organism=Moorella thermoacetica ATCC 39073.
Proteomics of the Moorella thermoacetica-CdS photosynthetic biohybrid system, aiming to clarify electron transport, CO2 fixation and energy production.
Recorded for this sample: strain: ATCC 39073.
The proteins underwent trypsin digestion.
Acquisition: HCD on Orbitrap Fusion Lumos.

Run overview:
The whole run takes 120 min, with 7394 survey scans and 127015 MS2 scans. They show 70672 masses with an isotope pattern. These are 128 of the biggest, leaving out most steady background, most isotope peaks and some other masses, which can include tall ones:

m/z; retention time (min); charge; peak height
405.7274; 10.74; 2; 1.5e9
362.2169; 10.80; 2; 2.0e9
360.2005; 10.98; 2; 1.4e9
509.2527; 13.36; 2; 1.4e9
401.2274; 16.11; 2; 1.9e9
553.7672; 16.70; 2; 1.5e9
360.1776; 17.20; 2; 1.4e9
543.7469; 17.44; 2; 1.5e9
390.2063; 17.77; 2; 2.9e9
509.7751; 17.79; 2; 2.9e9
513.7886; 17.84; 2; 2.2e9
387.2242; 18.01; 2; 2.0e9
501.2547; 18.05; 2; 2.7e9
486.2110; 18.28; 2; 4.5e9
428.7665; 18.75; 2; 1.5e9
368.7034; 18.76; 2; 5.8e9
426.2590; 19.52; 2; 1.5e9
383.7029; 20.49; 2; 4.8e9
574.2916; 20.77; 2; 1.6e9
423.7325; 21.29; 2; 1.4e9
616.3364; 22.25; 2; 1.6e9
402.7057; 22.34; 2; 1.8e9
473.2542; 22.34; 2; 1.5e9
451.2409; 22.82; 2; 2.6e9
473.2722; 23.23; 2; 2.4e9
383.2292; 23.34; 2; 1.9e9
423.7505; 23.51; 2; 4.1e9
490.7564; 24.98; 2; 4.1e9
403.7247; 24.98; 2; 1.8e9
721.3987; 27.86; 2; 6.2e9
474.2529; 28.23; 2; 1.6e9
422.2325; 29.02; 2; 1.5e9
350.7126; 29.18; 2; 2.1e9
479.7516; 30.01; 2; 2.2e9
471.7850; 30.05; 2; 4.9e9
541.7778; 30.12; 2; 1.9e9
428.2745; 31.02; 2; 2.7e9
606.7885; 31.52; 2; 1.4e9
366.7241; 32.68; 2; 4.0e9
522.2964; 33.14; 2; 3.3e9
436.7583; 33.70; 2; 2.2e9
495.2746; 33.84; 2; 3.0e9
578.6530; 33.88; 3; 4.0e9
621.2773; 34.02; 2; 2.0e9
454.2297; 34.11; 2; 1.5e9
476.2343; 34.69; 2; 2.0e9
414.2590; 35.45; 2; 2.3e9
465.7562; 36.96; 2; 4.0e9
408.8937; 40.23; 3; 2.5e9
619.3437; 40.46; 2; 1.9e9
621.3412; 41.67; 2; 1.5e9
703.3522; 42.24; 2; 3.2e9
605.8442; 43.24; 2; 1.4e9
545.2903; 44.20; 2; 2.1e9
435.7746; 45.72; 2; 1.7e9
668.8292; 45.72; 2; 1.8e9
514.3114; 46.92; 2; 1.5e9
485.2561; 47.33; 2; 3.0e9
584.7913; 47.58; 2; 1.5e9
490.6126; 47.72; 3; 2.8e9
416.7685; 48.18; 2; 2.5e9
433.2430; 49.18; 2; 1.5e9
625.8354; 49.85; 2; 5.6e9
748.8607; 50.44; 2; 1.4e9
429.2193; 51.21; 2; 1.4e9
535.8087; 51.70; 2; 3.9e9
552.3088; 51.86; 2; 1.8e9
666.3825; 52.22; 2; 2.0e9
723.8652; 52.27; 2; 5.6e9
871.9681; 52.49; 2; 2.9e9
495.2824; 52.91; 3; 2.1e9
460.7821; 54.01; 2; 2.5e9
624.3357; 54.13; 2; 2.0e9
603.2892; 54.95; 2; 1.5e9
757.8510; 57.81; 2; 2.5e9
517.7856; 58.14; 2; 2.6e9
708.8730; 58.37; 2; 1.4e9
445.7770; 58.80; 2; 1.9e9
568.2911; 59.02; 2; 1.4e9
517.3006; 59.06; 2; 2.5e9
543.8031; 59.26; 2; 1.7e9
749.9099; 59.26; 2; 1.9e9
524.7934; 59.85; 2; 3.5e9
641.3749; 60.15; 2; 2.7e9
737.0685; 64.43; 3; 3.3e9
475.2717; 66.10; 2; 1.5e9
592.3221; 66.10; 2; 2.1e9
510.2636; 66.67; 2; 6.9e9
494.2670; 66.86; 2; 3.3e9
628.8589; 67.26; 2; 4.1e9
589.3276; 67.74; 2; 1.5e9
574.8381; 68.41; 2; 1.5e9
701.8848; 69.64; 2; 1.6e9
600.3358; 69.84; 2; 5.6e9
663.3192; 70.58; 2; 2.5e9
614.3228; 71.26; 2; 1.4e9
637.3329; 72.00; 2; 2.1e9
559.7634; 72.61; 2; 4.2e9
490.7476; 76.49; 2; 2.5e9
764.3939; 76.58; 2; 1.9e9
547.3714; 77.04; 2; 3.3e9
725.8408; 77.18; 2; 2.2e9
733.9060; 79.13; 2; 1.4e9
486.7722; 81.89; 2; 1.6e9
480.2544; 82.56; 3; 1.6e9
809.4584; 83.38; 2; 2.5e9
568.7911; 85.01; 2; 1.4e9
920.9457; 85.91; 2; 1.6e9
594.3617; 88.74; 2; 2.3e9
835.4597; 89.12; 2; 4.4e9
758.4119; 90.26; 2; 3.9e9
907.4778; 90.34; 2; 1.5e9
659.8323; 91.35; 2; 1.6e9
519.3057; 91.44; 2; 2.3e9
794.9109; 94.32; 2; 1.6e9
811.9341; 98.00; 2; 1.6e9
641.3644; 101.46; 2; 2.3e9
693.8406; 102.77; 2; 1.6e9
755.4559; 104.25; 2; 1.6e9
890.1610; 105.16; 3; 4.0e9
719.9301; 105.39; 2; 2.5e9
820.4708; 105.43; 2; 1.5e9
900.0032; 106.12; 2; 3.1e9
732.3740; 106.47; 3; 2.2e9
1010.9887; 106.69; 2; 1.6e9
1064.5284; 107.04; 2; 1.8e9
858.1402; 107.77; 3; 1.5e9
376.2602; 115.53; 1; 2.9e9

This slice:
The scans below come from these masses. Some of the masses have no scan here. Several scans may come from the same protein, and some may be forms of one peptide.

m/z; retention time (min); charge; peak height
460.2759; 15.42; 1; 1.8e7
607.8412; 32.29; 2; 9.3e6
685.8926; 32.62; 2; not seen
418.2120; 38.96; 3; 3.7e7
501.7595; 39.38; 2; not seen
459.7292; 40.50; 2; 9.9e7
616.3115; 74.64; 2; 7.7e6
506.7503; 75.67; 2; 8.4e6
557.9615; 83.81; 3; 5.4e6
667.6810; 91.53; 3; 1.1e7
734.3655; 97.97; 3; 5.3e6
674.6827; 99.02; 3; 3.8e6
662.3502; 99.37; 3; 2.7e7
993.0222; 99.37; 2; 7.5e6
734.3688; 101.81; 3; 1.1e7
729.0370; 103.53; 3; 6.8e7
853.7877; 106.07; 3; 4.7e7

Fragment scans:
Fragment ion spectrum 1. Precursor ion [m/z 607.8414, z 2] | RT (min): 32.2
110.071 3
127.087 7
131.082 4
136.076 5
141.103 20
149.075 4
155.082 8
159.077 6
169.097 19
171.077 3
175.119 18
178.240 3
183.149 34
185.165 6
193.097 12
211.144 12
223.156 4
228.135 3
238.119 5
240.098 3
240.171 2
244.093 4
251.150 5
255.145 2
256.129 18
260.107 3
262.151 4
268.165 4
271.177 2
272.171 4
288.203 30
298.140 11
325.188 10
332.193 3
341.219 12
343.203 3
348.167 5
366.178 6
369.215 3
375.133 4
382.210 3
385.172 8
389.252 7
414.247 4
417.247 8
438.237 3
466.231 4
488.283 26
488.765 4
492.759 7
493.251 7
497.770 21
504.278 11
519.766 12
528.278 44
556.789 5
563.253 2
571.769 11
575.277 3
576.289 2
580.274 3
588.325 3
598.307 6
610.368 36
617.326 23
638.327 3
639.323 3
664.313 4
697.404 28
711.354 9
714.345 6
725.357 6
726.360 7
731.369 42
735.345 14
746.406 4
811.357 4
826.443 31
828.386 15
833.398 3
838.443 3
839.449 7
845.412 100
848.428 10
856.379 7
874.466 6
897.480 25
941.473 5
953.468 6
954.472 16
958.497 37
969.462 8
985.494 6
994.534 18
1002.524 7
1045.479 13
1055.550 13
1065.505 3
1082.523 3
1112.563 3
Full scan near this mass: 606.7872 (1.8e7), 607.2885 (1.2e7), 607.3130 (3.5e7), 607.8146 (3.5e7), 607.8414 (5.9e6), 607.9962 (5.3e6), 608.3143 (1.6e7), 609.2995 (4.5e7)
Shortlist:
- IVQQEIDTIR (confidence 90%)
Source protein: Sulfide dehydrogenase (Flavoprotein) subunit SudA (Moth_1517, Q2RIB3)
Assignments:
m/z 288.20: y2
m/z 175.12: y1
m/z 341.22: b3
m/z 504.28: y4
m/z 389.25: y3
m/z 493.25: y8-NH3++
m/z 1002.52: y8
m/z 492.76: y8-H2O++
m/z 185.17: a2
m/z 874.47: y7
m/z 985.49: y8-NH3
m/z 746.41: y6
m/z 271.18: y2-NH3
Probable co-eluting peptide: MQDLSYQATR, 2+, precursor 606.79. Ions: b2 260.11, b3 375.13, y5 638.33, y6 725.36, y7 838.44, y8 953.47

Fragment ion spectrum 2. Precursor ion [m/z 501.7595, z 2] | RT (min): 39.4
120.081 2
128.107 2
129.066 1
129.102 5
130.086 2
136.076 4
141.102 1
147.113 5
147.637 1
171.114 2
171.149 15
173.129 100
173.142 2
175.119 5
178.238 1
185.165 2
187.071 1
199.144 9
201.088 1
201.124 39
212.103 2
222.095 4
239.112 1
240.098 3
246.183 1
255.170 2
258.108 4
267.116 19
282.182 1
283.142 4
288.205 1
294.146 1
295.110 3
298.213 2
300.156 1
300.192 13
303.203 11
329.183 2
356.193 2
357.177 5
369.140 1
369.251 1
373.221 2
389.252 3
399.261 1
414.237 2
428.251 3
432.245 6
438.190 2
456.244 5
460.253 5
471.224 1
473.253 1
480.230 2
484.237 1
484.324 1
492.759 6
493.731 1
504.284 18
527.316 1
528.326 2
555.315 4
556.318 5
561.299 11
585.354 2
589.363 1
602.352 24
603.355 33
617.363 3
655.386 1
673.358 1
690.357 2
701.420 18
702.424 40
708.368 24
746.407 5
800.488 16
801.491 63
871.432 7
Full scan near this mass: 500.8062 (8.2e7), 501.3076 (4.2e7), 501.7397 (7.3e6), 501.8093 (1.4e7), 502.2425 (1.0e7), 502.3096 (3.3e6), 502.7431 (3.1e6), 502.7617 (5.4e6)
Compared with scan 1, this peptide measures about 212.16 Da lighter. Shared peaks include that scan's y1, y2, y3, y4 and y6.
Shortlist:
- QQEIDTIR (confidence 80%)
- another sequence or form (confidence 20%)
Source protein: Sulfide dehydrogenase (Flavoprotein) subunit SudA (Moth_1517, Q2RIB3), if the peptide is right
Assignments:
m/z 504.28: y4
m/z 492.76: parent-H2O++
m/z 746.41: y6
m/z 175.12: y1
m/z 240.10: b2-NH3
m/z 617.36: y5
m/z 389.25: y3
m/z 369.14: b3-NH3
m/z 288.21: y2
m/z 239.11: b2-H2O

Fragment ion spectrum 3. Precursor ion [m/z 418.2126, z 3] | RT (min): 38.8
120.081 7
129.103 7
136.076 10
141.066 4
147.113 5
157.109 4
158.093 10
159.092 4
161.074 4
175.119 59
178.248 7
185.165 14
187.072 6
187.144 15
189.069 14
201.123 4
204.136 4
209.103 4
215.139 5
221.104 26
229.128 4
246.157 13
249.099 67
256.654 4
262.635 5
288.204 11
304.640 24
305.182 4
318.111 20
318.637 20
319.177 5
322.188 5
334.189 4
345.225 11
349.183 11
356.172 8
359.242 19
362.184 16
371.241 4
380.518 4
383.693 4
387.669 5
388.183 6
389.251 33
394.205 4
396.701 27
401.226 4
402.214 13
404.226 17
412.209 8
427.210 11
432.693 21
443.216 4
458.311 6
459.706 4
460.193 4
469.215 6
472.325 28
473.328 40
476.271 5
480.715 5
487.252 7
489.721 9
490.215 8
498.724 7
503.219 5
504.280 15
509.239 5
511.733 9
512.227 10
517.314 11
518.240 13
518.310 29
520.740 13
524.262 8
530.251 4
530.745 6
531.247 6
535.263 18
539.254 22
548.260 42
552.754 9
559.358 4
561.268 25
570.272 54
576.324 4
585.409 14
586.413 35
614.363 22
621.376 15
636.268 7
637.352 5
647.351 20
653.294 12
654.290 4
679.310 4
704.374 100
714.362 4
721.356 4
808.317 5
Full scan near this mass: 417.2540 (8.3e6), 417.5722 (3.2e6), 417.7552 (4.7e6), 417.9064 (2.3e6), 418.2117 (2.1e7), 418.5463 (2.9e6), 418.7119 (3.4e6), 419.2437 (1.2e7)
Compared with scan 1, this peptide measures about 37.95 Da heavier. Shared peaks include that scan's y1, y2, y3 and y4.
Shortlist:
- IVQQEIDTIR plus a calcium ion in place of two protons (+37.947 Da), site not determined (confidence 90%)
Source protein: Sulfide dehydrogenase (Flavoprotein) subunit SudA (Moth_1517, Q2RIB3)
Assignments:
m/z 175.12: y1
m/z 570.27: y9++
m/z 389.25: y3
m/z 561.27: y9-H2O++
m/z 504.28: y4
m/z 185.17: a2
m/z 520.74: y8++
m/z 288.20: y2
m/z 512.23: y8-NH3++
m/z 158.09: y1-NH3
m/z 511.73: y8-H2O++
m/z 412.21: parent-H2O+++
m/z 487.25: y4-NH3
m/z 636.27: b5
m/z 371.24: y3-H2O
m/z 380.52: y9+++
m/z 157.11: y1-H2O

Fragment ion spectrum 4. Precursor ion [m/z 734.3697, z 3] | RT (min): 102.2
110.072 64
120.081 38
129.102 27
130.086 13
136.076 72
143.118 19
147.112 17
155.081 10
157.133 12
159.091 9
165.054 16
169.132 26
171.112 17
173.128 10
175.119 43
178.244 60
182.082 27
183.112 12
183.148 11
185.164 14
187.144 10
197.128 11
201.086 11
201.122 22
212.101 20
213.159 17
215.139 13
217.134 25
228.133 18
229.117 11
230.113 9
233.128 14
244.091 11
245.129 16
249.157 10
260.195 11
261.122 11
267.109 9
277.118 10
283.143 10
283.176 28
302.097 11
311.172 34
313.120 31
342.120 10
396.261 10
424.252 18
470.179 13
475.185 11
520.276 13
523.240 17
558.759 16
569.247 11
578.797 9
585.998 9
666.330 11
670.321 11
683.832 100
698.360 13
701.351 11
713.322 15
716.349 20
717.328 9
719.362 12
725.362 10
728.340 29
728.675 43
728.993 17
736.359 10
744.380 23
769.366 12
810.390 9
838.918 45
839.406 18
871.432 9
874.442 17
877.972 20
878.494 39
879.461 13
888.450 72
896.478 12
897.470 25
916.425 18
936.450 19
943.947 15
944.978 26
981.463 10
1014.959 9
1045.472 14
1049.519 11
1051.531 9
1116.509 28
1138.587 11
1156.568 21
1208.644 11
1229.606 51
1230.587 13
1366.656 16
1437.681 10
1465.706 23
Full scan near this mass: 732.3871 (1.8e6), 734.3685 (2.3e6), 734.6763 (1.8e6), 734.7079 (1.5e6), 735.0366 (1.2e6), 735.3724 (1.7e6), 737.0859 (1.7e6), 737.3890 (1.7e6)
Shortlist:
- M[+15.9949]GHQVTVFEALHVPGGVLMY (confidence 99%)
Source protein: Sulfide dehydrogenase (Flavoprotein) subunit SudA (Moth_1517, Q2RIB3)
Assignments:
m/z 683.83: b12++
m/z 888.45: b17++
m/z 136.08: immonium Y
m/z 110.07: immonium H
m/z 1229.61: b11
m/z 838.92: b16++
m/z 120.08: immonium F
m/z 311.17: internal-VPGG
m/z 313.12: y2
m/z 1116.51: b10
m/z 182.08: y1
m/z 944.98: b18++
m/z 1465.71: b13
m/z 212.10: internal-PGG
m/z 916.43: b8
m/z 424.25: internal-PGGVL
m/z 523.24: b9++
m/z 558.76: b10++
m/z 1366.66: b12
m/z 1045.47: b9
m/z 470.18: b4
m/z 769.37: b7
m/z 569.25: b5
m/z 342.12: b3
m/z 736.36: y7
m/z 810.39: b15++

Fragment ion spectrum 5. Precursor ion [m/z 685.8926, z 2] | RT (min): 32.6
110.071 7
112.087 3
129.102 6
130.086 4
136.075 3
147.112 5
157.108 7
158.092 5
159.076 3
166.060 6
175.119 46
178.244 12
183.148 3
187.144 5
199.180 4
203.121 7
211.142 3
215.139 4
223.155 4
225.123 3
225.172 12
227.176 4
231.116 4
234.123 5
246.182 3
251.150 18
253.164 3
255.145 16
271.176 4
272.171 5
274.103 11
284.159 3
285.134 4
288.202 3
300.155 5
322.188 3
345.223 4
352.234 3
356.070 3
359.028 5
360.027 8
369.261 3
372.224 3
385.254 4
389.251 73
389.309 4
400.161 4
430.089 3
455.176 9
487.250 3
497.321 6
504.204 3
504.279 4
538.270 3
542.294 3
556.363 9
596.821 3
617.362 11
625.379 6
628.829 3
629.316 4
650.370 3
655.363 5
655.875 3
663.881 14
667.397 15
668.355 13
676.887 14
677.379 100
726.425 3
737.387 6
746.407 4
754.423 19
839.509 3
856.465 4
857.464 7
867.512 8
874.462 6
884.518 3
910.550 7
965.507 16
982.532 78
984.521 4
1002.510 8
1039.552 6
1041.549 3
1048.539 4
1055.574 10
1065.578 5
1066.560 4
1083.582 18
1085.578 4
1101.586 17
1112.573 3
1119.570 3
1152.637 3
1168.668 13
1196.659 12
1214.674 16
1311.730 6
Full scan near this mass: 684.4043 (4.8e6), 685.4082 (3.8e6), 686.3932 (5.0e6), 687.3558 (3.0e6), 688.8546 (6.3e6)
Relative to scan 1, this peptide measures about 156.10 Da heavier. Recurring here: that scan's y1, y2, y3, y4, y6, y7 and y8. Shifted by that mass: scan 1's b3 to 497.32 (b4 here).
Shortlist:
- RIVQQEIDTIR (confidence 99%)
Source protein: Sulfide dehydrogenase (Flavoprotein) subunit SudA (Moth_1517, Q2RIB3)
Assignments:
m/z 677.38: parent-NH3++
m/z 982.53: b8
m/z 389.25: y3
m/z 175.12: y1
m/z 754.42: b6
m/z 1083.58: b9
m/z 1101.59: y9
m/z 1214.67: y10
m/z 965.51: b8-NH3
m/z 676.89: parent-H2O++
m/z 1168.67: a10
m/z 1196.66: b10
m/z 617.36: y5
m/z 867.51: b7
m/z 1002.51: y8
m/z 157.11: y1-H2O
m/z 625.38: b5
m/z 737.39: b6-NH3
m/z 874.46: y7
m/z 497.32: b4
m/z 158.09: y1-NH3
m/z 1065.58: b9-H2O
m/z 187.14: internal-TI-CO
m/z 746.41: y6
m/z 984.52: y8-H2O
m/z 1066.56: b9-NH3
m/z 271.18: y2-NH3
m/z 504.28: y4
m/z 215.14: internal-TI
m/z 253.16: b2-NH3
m/z 839.51: a7
m/z 726.43: a6
m/z 369.26: b3
m/z 352.23: b3-NH3
m/z 487.25: y4-NH3
m/z 112.09: immonium R-NH3
m/z 372.22: y3-NH3
m/z 542.29: b9++
m/z 288.20: y2

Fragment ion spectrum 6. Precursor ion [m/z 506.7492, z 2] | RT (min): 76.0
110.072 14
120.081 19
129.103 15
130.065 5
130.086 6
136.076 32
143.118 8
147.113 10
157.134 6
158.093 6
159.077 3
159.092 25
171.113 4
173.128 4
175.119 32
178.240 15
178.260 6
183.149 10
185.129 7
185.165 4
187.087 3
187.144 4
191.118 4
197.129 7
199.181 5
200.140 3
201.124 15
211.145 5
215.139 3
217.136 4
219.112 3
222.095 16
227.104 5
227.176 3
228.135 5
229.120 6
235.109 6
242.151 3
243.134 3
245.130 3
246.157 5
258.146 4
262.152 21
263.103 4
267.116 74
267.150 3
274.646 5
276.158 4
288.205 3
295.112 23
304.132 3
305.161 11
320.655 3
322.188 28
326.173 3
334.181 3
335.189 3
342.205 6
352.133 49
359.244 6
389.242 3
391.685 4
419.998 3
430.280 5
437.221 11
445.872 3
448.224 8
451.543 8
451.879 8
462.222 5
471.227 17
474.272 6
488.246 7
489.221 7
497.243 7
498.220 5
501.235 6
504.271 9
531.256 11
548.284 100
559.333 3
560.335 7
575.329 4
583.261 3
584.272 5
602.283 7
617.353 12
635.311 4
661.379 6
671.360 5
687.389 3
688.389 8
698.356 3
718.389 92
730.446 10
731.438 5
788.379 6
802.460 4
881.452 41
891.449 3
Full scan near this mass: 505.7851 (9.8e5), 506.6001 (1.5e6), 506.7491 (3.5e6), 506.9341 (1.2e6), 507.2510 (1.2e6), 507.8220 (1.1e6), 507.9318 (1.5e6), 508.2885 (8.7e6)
Shortlist:
- MYGIPEFR (confidence 99%)
Source protein: Sulfide dehydrogenase (Flavoprotein) subunit SudA (Moth_1517, Q2RIB3)
Assignments:
m/z 548.28: y4
m/z 718.39: y6
m/z 267.12: a2
m/z 352.13: b3
m/z 881.45: y7
m/z 175.12: y1
m/z 136.08: immonium Y
m/z 322.19: y2
m/z 295.11: b2
m/z 120.08: immonium F
m/z 531.26: y4-NH3
m/z 305.16: y2-NH3
m/z 183.15: internal-IP-CO
m/z 143.12: internal-GI-CO
m/z 158.09: y1-NH3
m/z 227.10: internal-PE
m/z 274.65: y4++
m/z 211.15: internal-IP
m/z 171.11: internal-GI

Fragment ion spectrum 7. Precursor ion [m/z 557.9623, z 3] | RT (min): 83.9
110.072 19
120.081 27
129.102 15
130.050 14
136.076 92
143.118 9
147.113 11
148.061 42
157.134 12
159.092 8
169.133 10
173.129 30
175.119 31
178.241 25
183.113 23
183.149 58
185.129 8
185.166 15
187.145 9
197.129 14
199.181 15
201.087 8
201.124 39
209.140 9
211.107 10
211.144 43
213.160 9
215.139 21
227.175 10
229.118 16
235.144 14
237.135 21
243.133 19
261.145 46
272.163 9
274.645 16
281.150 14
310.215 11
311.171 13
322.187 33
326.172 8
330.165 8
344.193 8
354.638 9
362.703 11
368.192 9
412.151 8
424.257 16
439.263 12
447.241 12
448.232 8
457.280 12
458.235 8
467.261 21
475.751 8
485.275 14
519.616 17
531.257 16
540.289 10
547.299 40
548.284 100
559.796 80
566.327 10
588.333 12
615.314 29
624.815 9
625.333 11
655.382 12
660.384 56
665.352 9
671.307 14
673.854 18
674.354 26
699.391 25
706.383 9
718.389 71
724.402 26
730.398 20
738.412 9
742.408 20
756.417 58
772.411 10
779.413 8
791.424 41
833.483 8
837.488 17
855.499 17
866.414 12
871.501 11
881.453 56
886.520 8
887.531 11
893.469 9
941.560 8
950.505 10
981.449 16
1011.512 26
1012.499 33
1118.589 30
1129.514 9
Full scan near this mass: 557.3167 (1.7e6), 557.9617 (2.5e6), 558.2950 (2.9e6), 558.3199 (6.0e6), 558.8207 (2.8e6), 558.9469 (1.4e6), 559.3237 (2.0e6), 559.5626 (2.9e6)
Relative to scan 6, the neutral mass is about 659.38 Da heavier. Recurring here: that scan's y1, y2, y4, y4++, y6 and y7. Moved by the same mass: that scan's b3 to 1011.51 (b10 here).
Shortlist:
- HVPGGVLMYGIPEFR (confidence 99%)
Source protein: Sulfide dehydrogenase (Flavoprotein) subunit SudA (Moth_1517, Q2RIB3)
Assignments:
m/z 548.28: y4
m/z 136.08: immonium Y
m/z 718.39: y6
m/z 660.38: b7
m/z 881.45: y7
m/z 791.42: b8
m/z 547.30: b6
m/z 322.19: y2
m/z 1012.50: y8
m/z 175.12: y1
m/z 120.08: immonium F
m/z 1011.51: b10
m/z 237.14: b2
m/z 110.07: immonium H
m/z 531.26: y4-NH3
m/z 274.65: y4++
m/z 424.26: internal-PGGVL
m/z 311.17: internal-VPGG
m/z 209.14: a2
m/z 448.23: b5

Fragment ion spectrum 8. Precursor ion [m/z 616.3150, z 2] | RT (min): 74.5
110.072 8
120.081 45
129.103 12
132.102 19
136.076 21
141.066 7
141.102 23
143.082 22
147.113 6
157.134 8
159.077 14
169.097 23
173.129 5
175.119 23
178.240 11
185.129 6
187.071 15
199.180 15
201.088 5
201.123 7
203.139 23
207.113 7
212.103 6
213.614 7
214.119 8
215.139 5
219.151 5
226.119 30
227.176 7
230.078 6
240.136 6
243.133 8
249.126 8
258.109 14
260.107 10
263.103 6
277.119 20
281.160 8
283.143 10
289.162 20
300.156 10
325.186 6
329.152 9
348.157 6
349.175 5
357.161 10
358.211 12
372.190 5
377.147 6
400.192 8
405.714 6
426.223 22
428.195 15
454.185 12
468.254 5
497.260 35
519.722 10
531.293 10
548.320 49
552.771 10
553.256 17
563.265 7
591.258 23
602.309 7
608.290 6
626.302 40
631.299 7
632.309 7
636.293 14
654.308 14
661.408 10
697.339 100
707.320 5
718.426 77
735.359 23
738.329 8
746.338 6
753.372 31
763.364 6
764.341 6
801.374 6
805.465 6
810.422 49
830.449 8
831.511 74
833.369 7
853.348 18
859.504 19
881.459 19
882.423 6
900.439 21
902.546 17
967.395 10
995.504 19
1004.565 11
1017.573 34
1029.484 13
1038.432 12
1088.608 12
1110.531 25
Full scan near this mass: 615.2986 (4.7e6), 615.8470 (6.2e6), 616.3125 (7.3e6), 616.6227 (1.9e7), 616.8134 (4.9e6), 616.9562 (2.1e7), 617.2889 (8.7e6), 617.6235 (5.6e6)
Shortlist:
- MGHQVTVFEAL (confidence 90%)
Source protein: Sulfide dehydrogenase (Flavoprotein) subunit SudA (Moth_1517, Q2RIB3)
Assignments:
m/z 120.08: immonium F
m/z 753.37: b7
m/z 203.14: y2
m/z 735.36: b7-H2O
m/z 900.44: b8
m/z 132.10: y1
m/z 553.26: b5
m/z 636.29: b6-H2O
m/z 654.31: b6
m/z 1029.48: b9
m/z 454.19: b4
m/z 110.07: immonium H
m/z 185.13: y2-H2O
m/z 882.42: b8-H2O

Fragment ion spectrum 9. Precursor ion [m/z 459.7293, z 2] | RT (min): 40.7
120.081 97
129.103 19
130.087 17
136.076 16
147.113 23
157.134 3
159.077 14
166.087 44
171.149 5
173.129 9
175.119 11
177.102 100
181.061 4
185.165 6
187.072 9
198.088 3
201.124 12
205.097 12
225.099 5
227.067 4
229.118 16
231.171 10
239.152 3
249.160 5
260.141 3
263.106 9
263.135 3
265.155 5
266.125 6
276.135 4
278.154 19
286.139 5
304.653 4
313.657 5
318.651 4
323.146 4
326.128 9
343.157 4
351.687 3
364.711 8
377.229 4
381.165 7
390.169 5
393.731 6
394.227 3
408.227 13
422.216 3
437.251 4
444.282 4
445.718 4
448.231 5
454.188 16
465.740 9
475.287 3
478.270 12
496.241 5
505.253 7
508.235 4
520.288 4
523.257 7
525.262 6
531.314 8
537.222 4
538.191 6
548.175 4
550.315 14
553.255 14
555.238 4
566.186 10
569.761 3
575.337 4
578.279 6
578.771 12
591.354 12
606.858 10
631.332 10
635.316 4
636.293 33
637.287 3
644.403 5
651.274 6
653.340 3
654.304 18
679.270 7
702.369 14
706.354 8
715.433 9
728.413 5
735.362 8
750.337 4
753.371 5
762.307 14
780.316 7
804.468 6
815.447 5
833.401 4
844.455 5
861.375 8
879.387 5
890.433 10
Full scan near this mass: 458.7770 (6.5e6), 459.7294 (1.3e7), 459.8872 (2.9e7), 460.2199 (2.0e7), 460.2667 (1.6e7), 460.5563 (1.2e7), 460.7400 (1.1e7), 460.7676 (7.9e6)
Relative to scan 8, this peptide measures about 313.17 Da lighter. Recurring here: scan 8's b4, b5, b6 and b7.
Shortlist:
- MGHQVTVF (confidence 95%)
Source protein: Sulfide dehydrogenase (Flavoprotein) subunit SudA (Moth_1517, Q2RIB3)
Assignments:
m/z 120.08: immonium F
m/z 166.09: y1
m/z 636.29: b6-H2O
m/z 654.30: b6
m/z 454.19: b4
m/z 553.26: b5
m/z 326.13: b3
m/z 735.36: b7-H2O
m/z 525.26: a5
m/z 265.16: y2
m/z 753.37: b7
m/z 318.65: b6-H2O++
m/z 323.15: internal-GHQ
m/z 422.22: internal-GHQV

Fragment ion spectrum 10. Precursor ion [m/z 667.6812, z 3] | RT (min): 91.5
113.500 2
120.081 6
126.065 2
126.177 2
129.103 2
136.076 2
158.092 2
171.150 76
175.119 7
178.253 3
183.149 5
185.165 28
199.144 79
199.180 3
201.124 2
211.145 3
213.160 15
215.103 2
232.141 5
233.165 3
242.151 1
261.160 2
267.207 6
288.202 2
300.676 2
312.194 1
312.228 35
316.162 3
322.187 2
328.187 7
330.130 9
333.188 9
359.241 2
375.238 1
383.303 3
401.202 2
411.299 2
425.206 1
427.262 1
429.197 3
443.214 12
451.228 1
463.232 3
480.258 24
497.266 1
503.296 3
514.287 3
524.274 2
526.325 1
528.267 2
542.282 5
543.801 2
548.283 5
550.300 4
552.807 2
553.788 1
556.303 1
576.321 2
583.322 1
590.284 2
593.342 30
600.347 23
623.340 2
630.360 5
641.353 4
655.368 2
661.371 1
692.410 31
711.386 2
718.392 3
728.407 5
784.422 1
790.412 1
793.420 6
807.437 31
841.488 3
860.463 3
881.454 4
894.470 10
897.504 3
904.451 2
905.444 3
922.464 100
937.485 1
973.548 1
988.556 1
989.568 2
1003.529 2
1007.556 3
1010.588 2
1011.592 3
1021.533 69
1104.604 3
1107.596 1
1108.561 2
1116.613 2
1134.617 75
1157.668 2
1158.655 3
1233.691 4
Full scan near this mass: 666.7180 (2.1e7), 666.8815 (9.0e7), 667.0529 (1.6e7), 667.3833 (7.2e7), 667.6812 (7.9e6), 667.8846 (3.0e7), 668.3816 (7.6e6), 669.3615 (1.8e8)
Compared with scan 7, this peptide measures about 329.16 Da heavier. Recurring here: scan 7's y1, y2, y4, y6 and y7.
Shortlist:
- EALHVPGGVLM[+15.9949]YGIPEFR (confidence 80%)
- another sequence or form (confidence 20%)
Source protein: Sulfide dehydrogenase (Flavoprotein) subunit SudA (Moth_1517, Q2RIB3), if the peptide is right
Assignments:
m/z 175.12: y1
m/z 120.08: immonium F
m/z 548.28: y4
m/z 881.45: y7
m/z 550.30: b5
m/z 718.39: y6
m/z 860.46: b9
m/z 158.09: y1-NH3
m/z 136.08: immonium Y
m/z 322.19: y2
m/z 451.23: b4
m/z 661.37: y5
m/z 973.55: b10

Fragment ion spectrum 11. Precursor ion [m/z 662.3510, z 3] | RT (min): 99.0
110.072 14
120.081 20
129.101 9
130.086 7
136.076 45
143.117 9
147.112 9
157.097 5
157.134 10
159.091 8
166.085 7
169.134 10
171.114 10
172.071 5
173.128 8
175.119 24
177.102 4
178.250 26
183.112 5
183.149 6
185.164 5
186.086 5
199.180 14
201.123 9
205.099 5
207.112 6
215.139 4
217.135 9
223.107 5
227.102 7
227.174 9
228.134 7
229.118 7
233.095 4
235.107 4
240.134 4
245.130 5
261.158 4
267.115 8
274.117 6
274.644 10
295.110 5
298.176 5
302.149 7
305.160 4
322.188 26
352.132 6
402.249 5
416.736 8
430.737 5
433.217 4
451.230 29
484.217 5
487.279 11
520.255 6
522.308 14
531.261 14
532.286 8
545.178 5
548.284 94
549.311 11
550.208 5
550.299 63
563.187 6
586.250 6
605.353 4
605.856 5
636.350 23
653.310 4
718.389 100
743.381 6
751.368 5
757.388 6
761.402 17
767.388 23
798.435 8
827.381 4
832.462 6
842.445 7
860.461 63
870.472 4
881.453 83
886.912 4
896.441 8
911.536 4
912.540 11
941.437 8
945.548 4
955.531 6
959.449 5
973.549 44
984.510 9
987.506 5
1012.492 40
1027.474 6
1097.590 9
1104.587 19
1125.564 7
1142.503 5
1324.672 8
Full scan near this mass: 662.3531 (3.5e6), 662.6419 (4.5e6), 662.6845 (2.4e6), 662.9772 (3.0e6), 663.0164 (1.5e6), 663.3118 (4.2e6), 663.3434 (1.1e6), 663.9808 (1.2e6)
Relative to scan 7, the neutral mass is about 313.17 Da heavier. Shared peaks include scan 7's y1, y2, y4, y4++, y6, y7 and y8. Shifted by that mass: that scan's b2 to 550.30 (b5 here), b5 to 761.40 (b8 here), b6 to 860.46 (b9 here), b7 to 973.55 (b10 here), b8 to 1104.59 (b11 here).
Shortlist:
- EALHVPGGVLMYGIPEFR (confidence 99%)
Source protein: Sulfide dehydrogenase (Flavoprotein) subunit SudA (Moth_1517, Q2RIB3)
Assignments:
m/z 718.39: y6
m/z 548.28: y4
m/z 881.45: y7
m/z 550.30: b5
m/z 860.46: b9
m/z 136.08: immonium Y
m/z 973.55: b10
m/z 1012.49: y8
m/z 451.23: b4
m/z 322.19: y2
m/z 175.12: y1
m/z 120.08: immonium F
m/z 1104.59: b11
m/z 761.40: b8
m/z 531.26: y4-NH3
m/z 110.07: immonium H
m/z 487.28: b10++
m/z 171.11: internal-GI
m/z 274.64: y4++
m/z 129.10: internal-GV-CO
m/z 143.12: internal-GI-CO
m/z 217.14: internal-LM-CO
m/z 1324.67: b13
m/z 532.29: b5-H2O
m/z 267.12: internal-MY-CO
m/z 842.45: b9-H2O
m/z 227.10: internal-PE
m/z 352.13: internal-MYG
m/z 743.38: b8-H2O
m/z 955.53: b10-H2O
m/z 430.74: b9++
m/z 295.11: internal-MY
m/z 157.10: internal-GV
m/z 245.13: internal-LM
m/z 945.55: a10
m/z 305.16: y2-NH3
m/z 433.22: b4-H2O

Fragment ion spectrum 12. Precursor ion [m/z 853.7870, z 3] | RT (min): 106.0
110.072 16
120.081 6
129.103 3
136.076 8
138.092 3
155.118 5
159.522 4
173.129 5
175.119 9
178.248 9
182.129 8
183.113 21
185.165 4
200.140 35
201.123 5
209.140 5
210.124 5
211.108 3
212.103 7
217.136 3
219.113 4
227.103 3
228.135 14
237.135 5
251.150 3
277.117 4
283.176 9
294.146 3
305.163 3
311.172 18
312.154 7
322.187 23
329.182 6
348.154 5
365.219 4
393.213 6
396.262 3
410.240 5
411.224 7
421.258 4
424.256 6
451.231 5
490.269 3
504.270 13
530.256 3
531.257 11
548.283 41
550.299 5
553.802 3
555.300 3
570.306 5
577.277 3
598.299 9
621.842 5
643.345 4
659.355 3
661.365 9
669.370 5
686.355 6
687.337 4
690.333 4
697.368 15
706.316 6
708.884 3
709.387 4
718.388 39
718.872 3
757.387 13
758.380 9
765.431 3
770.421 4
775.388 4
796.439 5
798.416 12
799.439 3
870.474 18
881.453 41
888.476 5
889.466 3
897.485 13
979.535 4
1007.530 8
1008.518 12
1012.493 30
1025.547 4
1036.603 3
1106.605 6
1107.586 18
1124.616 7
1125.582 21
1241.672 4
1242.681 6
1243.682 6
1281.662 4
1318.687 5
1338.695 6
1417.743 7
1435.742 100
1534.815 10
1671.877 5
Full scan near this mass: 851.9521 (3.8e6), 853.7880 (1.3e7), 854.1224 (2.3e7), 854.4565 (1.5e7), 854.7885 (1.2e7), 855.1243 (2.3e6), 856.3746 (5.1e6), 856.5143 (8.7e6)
Compared with scan 11, this peptide measures about 574.31 Da heavier. The peaks in common include that scan's y1, y2, y4, y6, y7 and y8. Moved by the same mass: scan 11's b4 to 1025.55 (b9 here), b5 to 1124.62 (b10 here).
Shortlist:
- QVTVFEALHVPGGVLMYGIPEFR (confidence 99%)
Source protein: Sulfide dehydrogenase (Flavoprotein) subunit SudA (Moth_1517, Q2RIB3)
Assignments:
m/z 1435.74: y13
m/z 881.45: y7
m/z 548.28: y4
m/z 718.39: y6
m/z 200.14: a2
m/z 1012.49: y8
m/z 322.19: y2
m/z 1125.58: y9
m/z 183.11: internal-VT-H2O
m/z 870.47: b8-H2O
m/z 1107.59: b10-NH3
m/z 311.17: b3-H2O
m/z 110.07: immonium H
m/z 228.14: b2
m/z 504.27: b9-H2O++
m/z 757.39: b7-H2O
m/z 1008.52: b9-NH3
m/z 531.26: y4-NH3
m/z 1534.82: y14
m/z 175.12: y1
m/z 661.37: y5
m/z 758.38: b7-NH3
m/z 136.08: immonium Y
m/z 1007.53: b9-H2O
m/z 312.15: b3-NH3
m/z 1417.74: b14-NH3
m/z 212.10: internal-PGG
m/z 1124.62: b10
m/z 411.22: b4-NH3
m/z 120.08: immonium F
m/z 1338.70: y12
m/z 1106.61: b10-H2O
m/z 329.18: b3
m/z 686.36: b6-H2O
m/z 424.26: internal-PGGVL
m/z 210.12: b2-H2O
m/z 451.23: y3
m/z 888.48: b8
m/z 1318.69: b13-NH3
m/z 173.13: internal-VT-CO
m/z 410.24: b4-H2O
m/z 348.15: internal-FEA
m/z 209.14: internal-HV-CO
m/z 237.14: internal-HV
m/z 201.12: internal-VT
m/z 1671.88: y15
m/z 277.12: internal-FE
m/z 1025.55: b9
m/z 421.26: internal-ALHV
m/z 709.39: b14-NH3++
m/z 1281.66: y11
m/z 687.34: b6-NH3
m/z 553.80: b10-H2O++
m/z 708.88: b14-H2O++
m/z 227.10: internal-PE
m/z 211.11: b2-NH3
m/z 251.15: internal-LH
m/z 555.30: internal-PGGVLM
m/z 659.36: b13-H2O++
m/z 765.43: b15-H2O++
m/z 305.16: y2-NH3

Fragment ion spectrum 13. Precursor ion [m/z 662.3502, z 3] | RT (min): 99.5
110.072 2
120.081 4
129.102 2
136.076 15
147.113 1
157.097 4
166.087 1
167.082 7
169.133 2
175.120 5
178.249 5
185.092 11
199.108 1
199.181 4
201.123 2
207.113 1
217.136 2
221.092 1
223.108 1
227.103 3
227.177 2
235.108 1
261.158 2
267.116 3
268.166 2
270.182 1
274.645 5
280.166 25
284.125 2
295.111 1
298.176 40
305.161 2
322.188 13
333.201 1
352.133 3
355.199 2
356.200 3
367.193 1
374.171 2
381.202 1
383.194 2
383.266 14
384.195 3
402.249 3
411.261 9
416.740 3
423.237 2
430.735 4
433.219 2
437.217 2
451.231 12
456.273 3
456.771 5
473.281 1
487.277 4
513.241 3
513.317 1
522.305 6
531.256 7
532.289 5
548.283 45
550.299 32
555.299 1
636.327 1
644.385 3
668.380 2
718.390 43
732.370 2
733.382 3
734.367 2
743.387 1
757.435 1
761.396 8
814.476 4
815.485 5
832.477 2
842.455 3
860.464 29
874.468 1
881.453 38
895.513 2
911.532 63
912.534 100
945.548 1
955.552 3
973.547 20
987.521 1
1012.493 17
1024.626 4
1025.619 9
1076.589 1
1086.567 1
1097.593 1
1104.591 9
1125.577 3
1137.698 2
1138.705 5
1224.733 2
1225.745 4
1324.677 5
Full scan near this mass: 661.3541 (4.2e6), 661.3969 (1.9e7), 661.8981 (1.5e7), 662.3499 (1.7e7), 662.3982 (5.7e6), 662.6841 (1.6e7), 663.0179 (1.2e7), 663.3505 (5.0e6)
The same precursor as scan 11. Recurring here: scan 11's b13, y1, y2, y4, y4++, y6, y7 and y8.
Shortlist:
- EALHVPGGVLMYGIPEFR (confidence 99%)
Source protein: Sulfide dehydrogenase (Flavoprotein) subunit SudA (Moth_1517, Q2RIB3)
Assignments:
m/z 548.28: y4
m/z 718.39: y6
m/z 881.45: y7
m/z 550.30: b5
m/z 860.46: b9
m/z 973.55: b10
m/z 1012.49: y8
m/z 136.08: immonium Y
m/z 322.19: y2
m/z 451.23: b4
m/z 1104.59: b11
m/z 761.40: b8
m/z 531.26: y4-NH3
m/z 522.31: a5
m/z 532.29: b5-H2O
m/z 175.12: y1
m/z 274.65: y4++
m/z 1324.68: b13
m/z 120.08: immonium F
m/z 157.10: internal-GV
m/z 487.28: b10++
m/z 430.74: b9++
m/z 352.13: internal-MYG
m/z 227.10: internal-PE
m/z 267.12: internal-MY-CO
m/z 842.46: b9-H2O
m/z 1125.58: y9
m/z 110.07: immonium H
m/z 268.17: internal-GIP
m/z 433.22: b4-H2O
m/z 305.16: y2-NH3
m/z 129.10: internal-GV-CO
m/z 423.24: a4
m/z 374.17: internal-PEF
m/z 945.55: a10
m/z 199.11: internal-PE-CO
m/z 743.39: b8-H2O
m/z 295.11: internal-MY
m/z 1076.59: a11
m/z 270.18: internal-GVL
m/z 555.30: internal-PGGVLM
m/z 221.09: internal-YG
m/z 381.20: b8++

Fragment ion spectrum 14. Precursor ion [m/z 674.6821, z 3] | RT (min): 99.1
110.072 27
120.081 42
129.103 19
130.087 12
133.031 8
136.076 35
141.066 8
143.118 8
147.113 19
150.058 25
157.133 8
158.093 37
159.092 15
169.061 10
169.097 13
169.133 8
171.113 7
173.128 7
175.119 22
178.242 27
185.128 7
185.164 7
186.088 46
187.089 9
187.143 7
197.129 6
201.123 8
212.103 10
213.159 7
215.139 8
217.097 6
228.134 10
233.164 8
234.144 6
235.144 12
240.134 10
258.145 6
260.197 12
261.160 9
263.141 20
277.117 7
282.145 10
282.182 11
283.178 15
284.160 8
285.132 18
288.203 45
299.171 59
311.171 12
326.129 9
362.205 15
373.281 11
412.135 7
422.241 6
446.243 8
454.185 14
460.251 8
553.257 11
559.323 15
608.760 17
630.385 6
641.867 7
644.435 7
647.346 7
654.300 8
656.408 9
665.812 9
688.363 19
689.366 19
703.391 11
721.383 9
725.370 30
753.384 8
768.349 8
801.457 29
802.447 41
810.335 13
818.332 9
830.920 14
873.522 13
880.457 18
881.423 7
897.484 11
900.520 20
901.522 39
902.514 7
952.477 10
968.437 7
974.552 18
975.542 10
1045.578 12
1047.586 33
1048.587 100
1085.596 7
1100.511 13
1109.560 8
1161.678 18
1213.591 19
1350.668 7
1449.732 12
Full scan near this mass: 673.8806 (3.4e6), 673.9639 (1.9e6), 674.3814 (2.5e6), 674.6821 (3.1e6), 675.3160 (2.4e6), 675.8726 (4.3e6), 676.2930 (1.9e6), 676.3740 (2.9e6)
Relative to scan 8, the neutral mass is about 790.41 Da heavier. Shared peaks include that scan's b4, b5, b6 and b7.
Shortlist:
- MGHQVTVFEALHVPGGVLM (confidence 99%)
Source protein: Sulfide dehydrogenase (Flavoprotein) subunit SudA (Moth_1517, Q2RIB3)
Assignments:
m/z 120.08: immonium F
m/z 725.37: b13++
m/z 110.07: immonium H
m/z 150.06: y1
m/z 263.14: y2
m/z 1213.59: b11
m/z 880.46: b17++
m/z 362.21: y3
m/z 454.19: b4
m/z 830.92: b16++
m/z 1100.51: b10
m/z 1449.73: b13
m/z 553.26: b5
m/z 326.13: b3
m/z 654.30: b6
m/z 753.38: b7
m/z 1350.67: b12

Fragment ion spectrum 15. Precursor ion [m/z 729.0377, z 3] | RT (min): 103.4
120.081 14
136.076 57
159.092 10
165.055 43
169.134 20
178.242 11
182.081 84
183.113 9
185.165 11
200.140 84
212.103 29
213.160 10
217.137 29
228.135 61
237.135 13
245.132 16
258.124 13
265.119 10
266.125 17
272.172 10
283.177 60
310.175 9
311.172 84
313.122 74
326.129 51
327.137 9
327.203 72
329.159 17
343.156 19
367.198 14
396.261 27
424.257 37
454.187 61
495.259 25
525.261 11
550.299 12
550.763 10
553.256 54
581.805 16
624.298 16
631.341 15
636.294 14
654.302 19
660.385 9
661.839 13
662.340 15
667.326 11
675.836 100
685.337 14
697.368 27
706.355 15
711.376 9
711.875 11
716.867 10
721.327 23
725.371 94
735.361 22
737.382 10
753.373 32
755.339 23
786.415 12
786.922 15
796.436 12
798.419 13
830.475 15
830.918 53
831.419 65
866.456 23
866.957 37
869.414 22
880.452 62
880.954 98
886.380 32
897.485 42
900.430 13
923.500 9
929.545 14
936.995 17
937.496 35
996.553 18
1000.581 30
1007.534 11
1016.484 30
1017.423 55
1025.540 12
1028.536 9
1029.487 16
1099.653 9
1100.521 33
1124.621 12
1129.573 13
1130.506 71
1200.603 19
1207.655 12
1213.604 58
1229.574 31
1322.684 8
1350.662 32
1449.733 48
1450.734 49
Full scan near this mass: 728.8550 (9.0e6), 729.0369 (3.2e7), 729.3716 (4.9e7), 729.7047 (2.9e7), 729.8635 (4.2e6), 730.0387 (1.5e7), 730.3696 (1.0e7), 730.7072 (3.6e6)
Compared with scan 4, the neutral mass is about 16.00 Da lighter. Shared peaks include scan 4's y1 and y2. Shifted by that mass: that scan's b3 to 326.13, b4 to 454.19, b5 to 553.26, b7 to 753.37, b9 to 1029.49.
Shortlist:
- MGHQVTVFEALHVPGGVLMY (confidence 99%)
Source protein: Sulfide dehydrogenase (Flavoprotein) subunit SudA (Moth_1517, Q2RIB3)
Assignments:
m/z 675.84: b12++
m/z 880.95: b17++ iso1
m/z 725.37: b13++
m/z 311.17: internal-VPGG
m/z 182.08: y1
m/z 313.12: y2
m/z 327.20: internal-GGVL
m/z 831.42: b16++ iso1
m/z 880.45: b17++
m/z 454.19: b4
m/z 1213.60: b11
m/z 136.08: immonium Y
m/z 553.26: b5
m/z 830.92: b16++
m/z 326.13: b3
m/z 1450.73: b13 iso1
m/z 1449.73: b13
m/z 424.26: internal-PGGVL
m/z 866.96: y16++ iso1
m/z 937.50: b18++ iso1
m/z 1100.52: b10
m/z 1350.66: b12
m/z 753.37: b7
m/z 212.10: internal-PGG
m/z 866.46: y16++
m/z 735.36: b7-H2O
m/z 654.30: b6
m/z 937.00: b18++
m/z 1029.49: b9
m/z 120.08: immonium F
m/z 636.29: b6-H2O
m/z 525.26: a5
m/z 667.33: b12-NH3++
m/z 716.87: y13++
m/z 550.76: b10++

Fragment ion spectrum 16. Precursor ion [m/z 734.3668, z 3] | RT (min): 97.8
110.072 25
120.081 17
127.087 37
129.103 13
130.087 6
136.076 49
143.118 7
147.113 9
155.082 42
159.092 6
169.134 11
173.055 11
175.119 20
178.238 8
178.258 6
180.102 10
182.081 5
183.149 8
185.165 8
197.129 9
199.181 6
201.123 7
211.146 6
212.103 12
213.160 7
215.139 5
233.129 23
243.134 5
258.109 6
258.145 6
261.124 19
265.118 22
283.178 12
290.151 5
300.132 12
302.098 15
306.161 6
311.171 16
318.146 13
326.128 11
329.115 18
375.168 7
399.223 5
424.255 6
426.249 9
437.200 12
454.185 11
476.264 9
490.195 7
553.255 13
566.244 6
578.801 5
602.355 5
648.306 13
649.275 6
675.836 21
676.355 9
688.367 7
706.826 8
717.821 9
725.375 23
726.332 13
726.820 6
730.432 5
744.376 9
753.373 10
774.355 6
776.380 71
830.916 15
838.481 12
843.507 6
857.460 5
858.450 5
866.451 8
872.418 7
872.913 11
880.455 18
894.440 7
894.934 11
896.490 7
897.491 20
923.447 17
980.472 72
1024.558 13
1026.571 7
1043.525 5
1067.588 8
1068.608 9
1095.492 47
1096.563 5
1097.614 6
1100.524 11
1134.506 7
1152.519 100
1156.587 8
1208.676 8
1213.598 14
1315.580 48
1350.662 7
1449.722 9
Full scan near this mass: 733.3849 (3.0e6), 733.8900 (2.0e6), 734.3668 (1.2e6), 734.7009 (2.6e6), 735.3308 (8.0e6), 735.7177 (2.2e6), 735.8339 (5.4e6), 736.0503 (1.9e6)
Against scan 15, this peptide measures about 15.99 Da heavier. Shared peaks include that scan's b11, b12, b12++, b13, b13++, b16++, b17++ and y1. Shifted by that mass: scan 15's y2 to 329.12.
Shortlist:
- MGHQVTVFEALHVPGGVLM[+15.9949]Y (confidence 99%)
Source protein: Sulfide dehydrogenase (Flavoprotein) subunit SudA (Moth_1517, Q2RIB3)
Assignments:
m/z 136.08: immonium Y
m/z 110.07: immonium H
m/z 725.38: b13++
m/z 265.12: y2-CH4SO
m/z 675.84: b12++
m/z 880.46: b17++
m/z 329.12: y2
m/z 120.08: immonium F
m/z 830.92: b16++
m/z 1213.60: b11
m/z 553.26: b5
m/z 454.19: b4
m/z 1100.52: b10
m/z 326.13: b3
m/z 753.37: b7
m/z 1449.72: b13
m/z 1350.66: b12
m/z 688.37: y7-CH4SO
m/z 182.08: y1

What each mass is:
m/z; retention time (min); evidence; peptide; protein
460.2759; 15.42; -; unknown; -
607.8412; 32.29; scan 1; IVQQEIDTIR; Sulfide dehydrogenase (Flavoprotein) subunit SudA (Q2RIB3)
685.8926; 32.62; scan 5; RIVQQEIDTIR; Sulfide dehydrogenase (Flavoprotein) subunit SudA (Q2RIB3)
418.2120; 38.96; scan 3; IVQQEIDTIR with a calcium ion in place of two protons (+37.947 Da) (unlocalised); Sulfide dehydrogenase (Flavoprotein) subunit SudA (Q2RIB3)
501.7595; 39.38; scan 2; QQEIDTIR (uncertain); Sulfide dehydrogenase (Flavoprotein) subunit SudA (Q2RIB3), if the peptide is right
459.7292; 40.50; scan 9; MGHQVTVF; Sulfide dehydrogenase (Flavoprotein) subunit SudA (Q2RIB3)
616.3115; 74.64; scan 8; MGHQVTVFEAL; Sulfide dehydrogenase (Flavoprotein) subunit SudA (Q2RIB3)
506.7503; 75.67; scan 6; MYGIPEFR; Sulfide dehydrogenase (Flavoprotein) subunit SudA (Q2RIB3)
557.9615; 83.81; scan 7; HVPGGVLMYGIPEFR; Sulfide dehydrogenase (Flavoprotein) subunit SudA (Q2RIB3)
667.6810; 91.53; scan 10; EALHVPGGVLM[+15.9949]YGIPEFR (uncertain); Sulfide dehydrogenase (Flavoprotein) subunit SudA (Q2RIB3), if the peptide is right
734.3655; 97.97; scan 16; MGHQVTVFEALHVPGGVLM[+15.9949]Y; Sulfide dehydrogenase (Flavoprotein) subunit SudA (Q2RIB3)
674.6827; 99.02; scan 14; MGHQVTVFEALHVPGGVLM; Sulfide dehydrogenase (Flavoprotein) subunit SudA (Q2RIB3)
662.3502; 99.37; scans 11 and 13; EALHVPGGVLMYGIPEFR; Sulfide dehydrogenase (Flavoprotein) subunit SudA (Q2RIB3)
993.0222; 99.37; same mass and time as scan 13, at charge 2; EALHVPGGVLMYGIPEFR; Sulfide dehydrogenase (Flavoprotein) subunit SudA (Q2RIB3)
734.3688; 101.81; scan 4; M[+15.9949]GHQVTVFEALHVPGGVLMY; Sulfide dehydrogenase (Flavoprotein) subunit SudA (Q2RIB3)
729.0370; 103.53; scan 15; MGHQVTVFEALHVPGGVLMY; Sulfide dehydrogenase (Flavoprotein) subunit SudA (Q2RIB3)
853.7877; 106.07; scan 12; QVTVFEALHVPGGVLMYGIPEFR; Sulfide dehydrogenase (Flavoprotein) subunit SudA (Q2RIB3)

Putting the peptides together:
- Scans 1, 3, 4, 5, 6, 7, 8, 9, 11, 12, 13, 14, 15 and 16: 10 peptides of Sulfide dehydrogenase (Flavoprotein) subunit SudA (Moth_1517, Q2RIB3). These scans cover residues 162-187 and 191-201 of its 463 residues. Scans 2 and 10 may belong here too.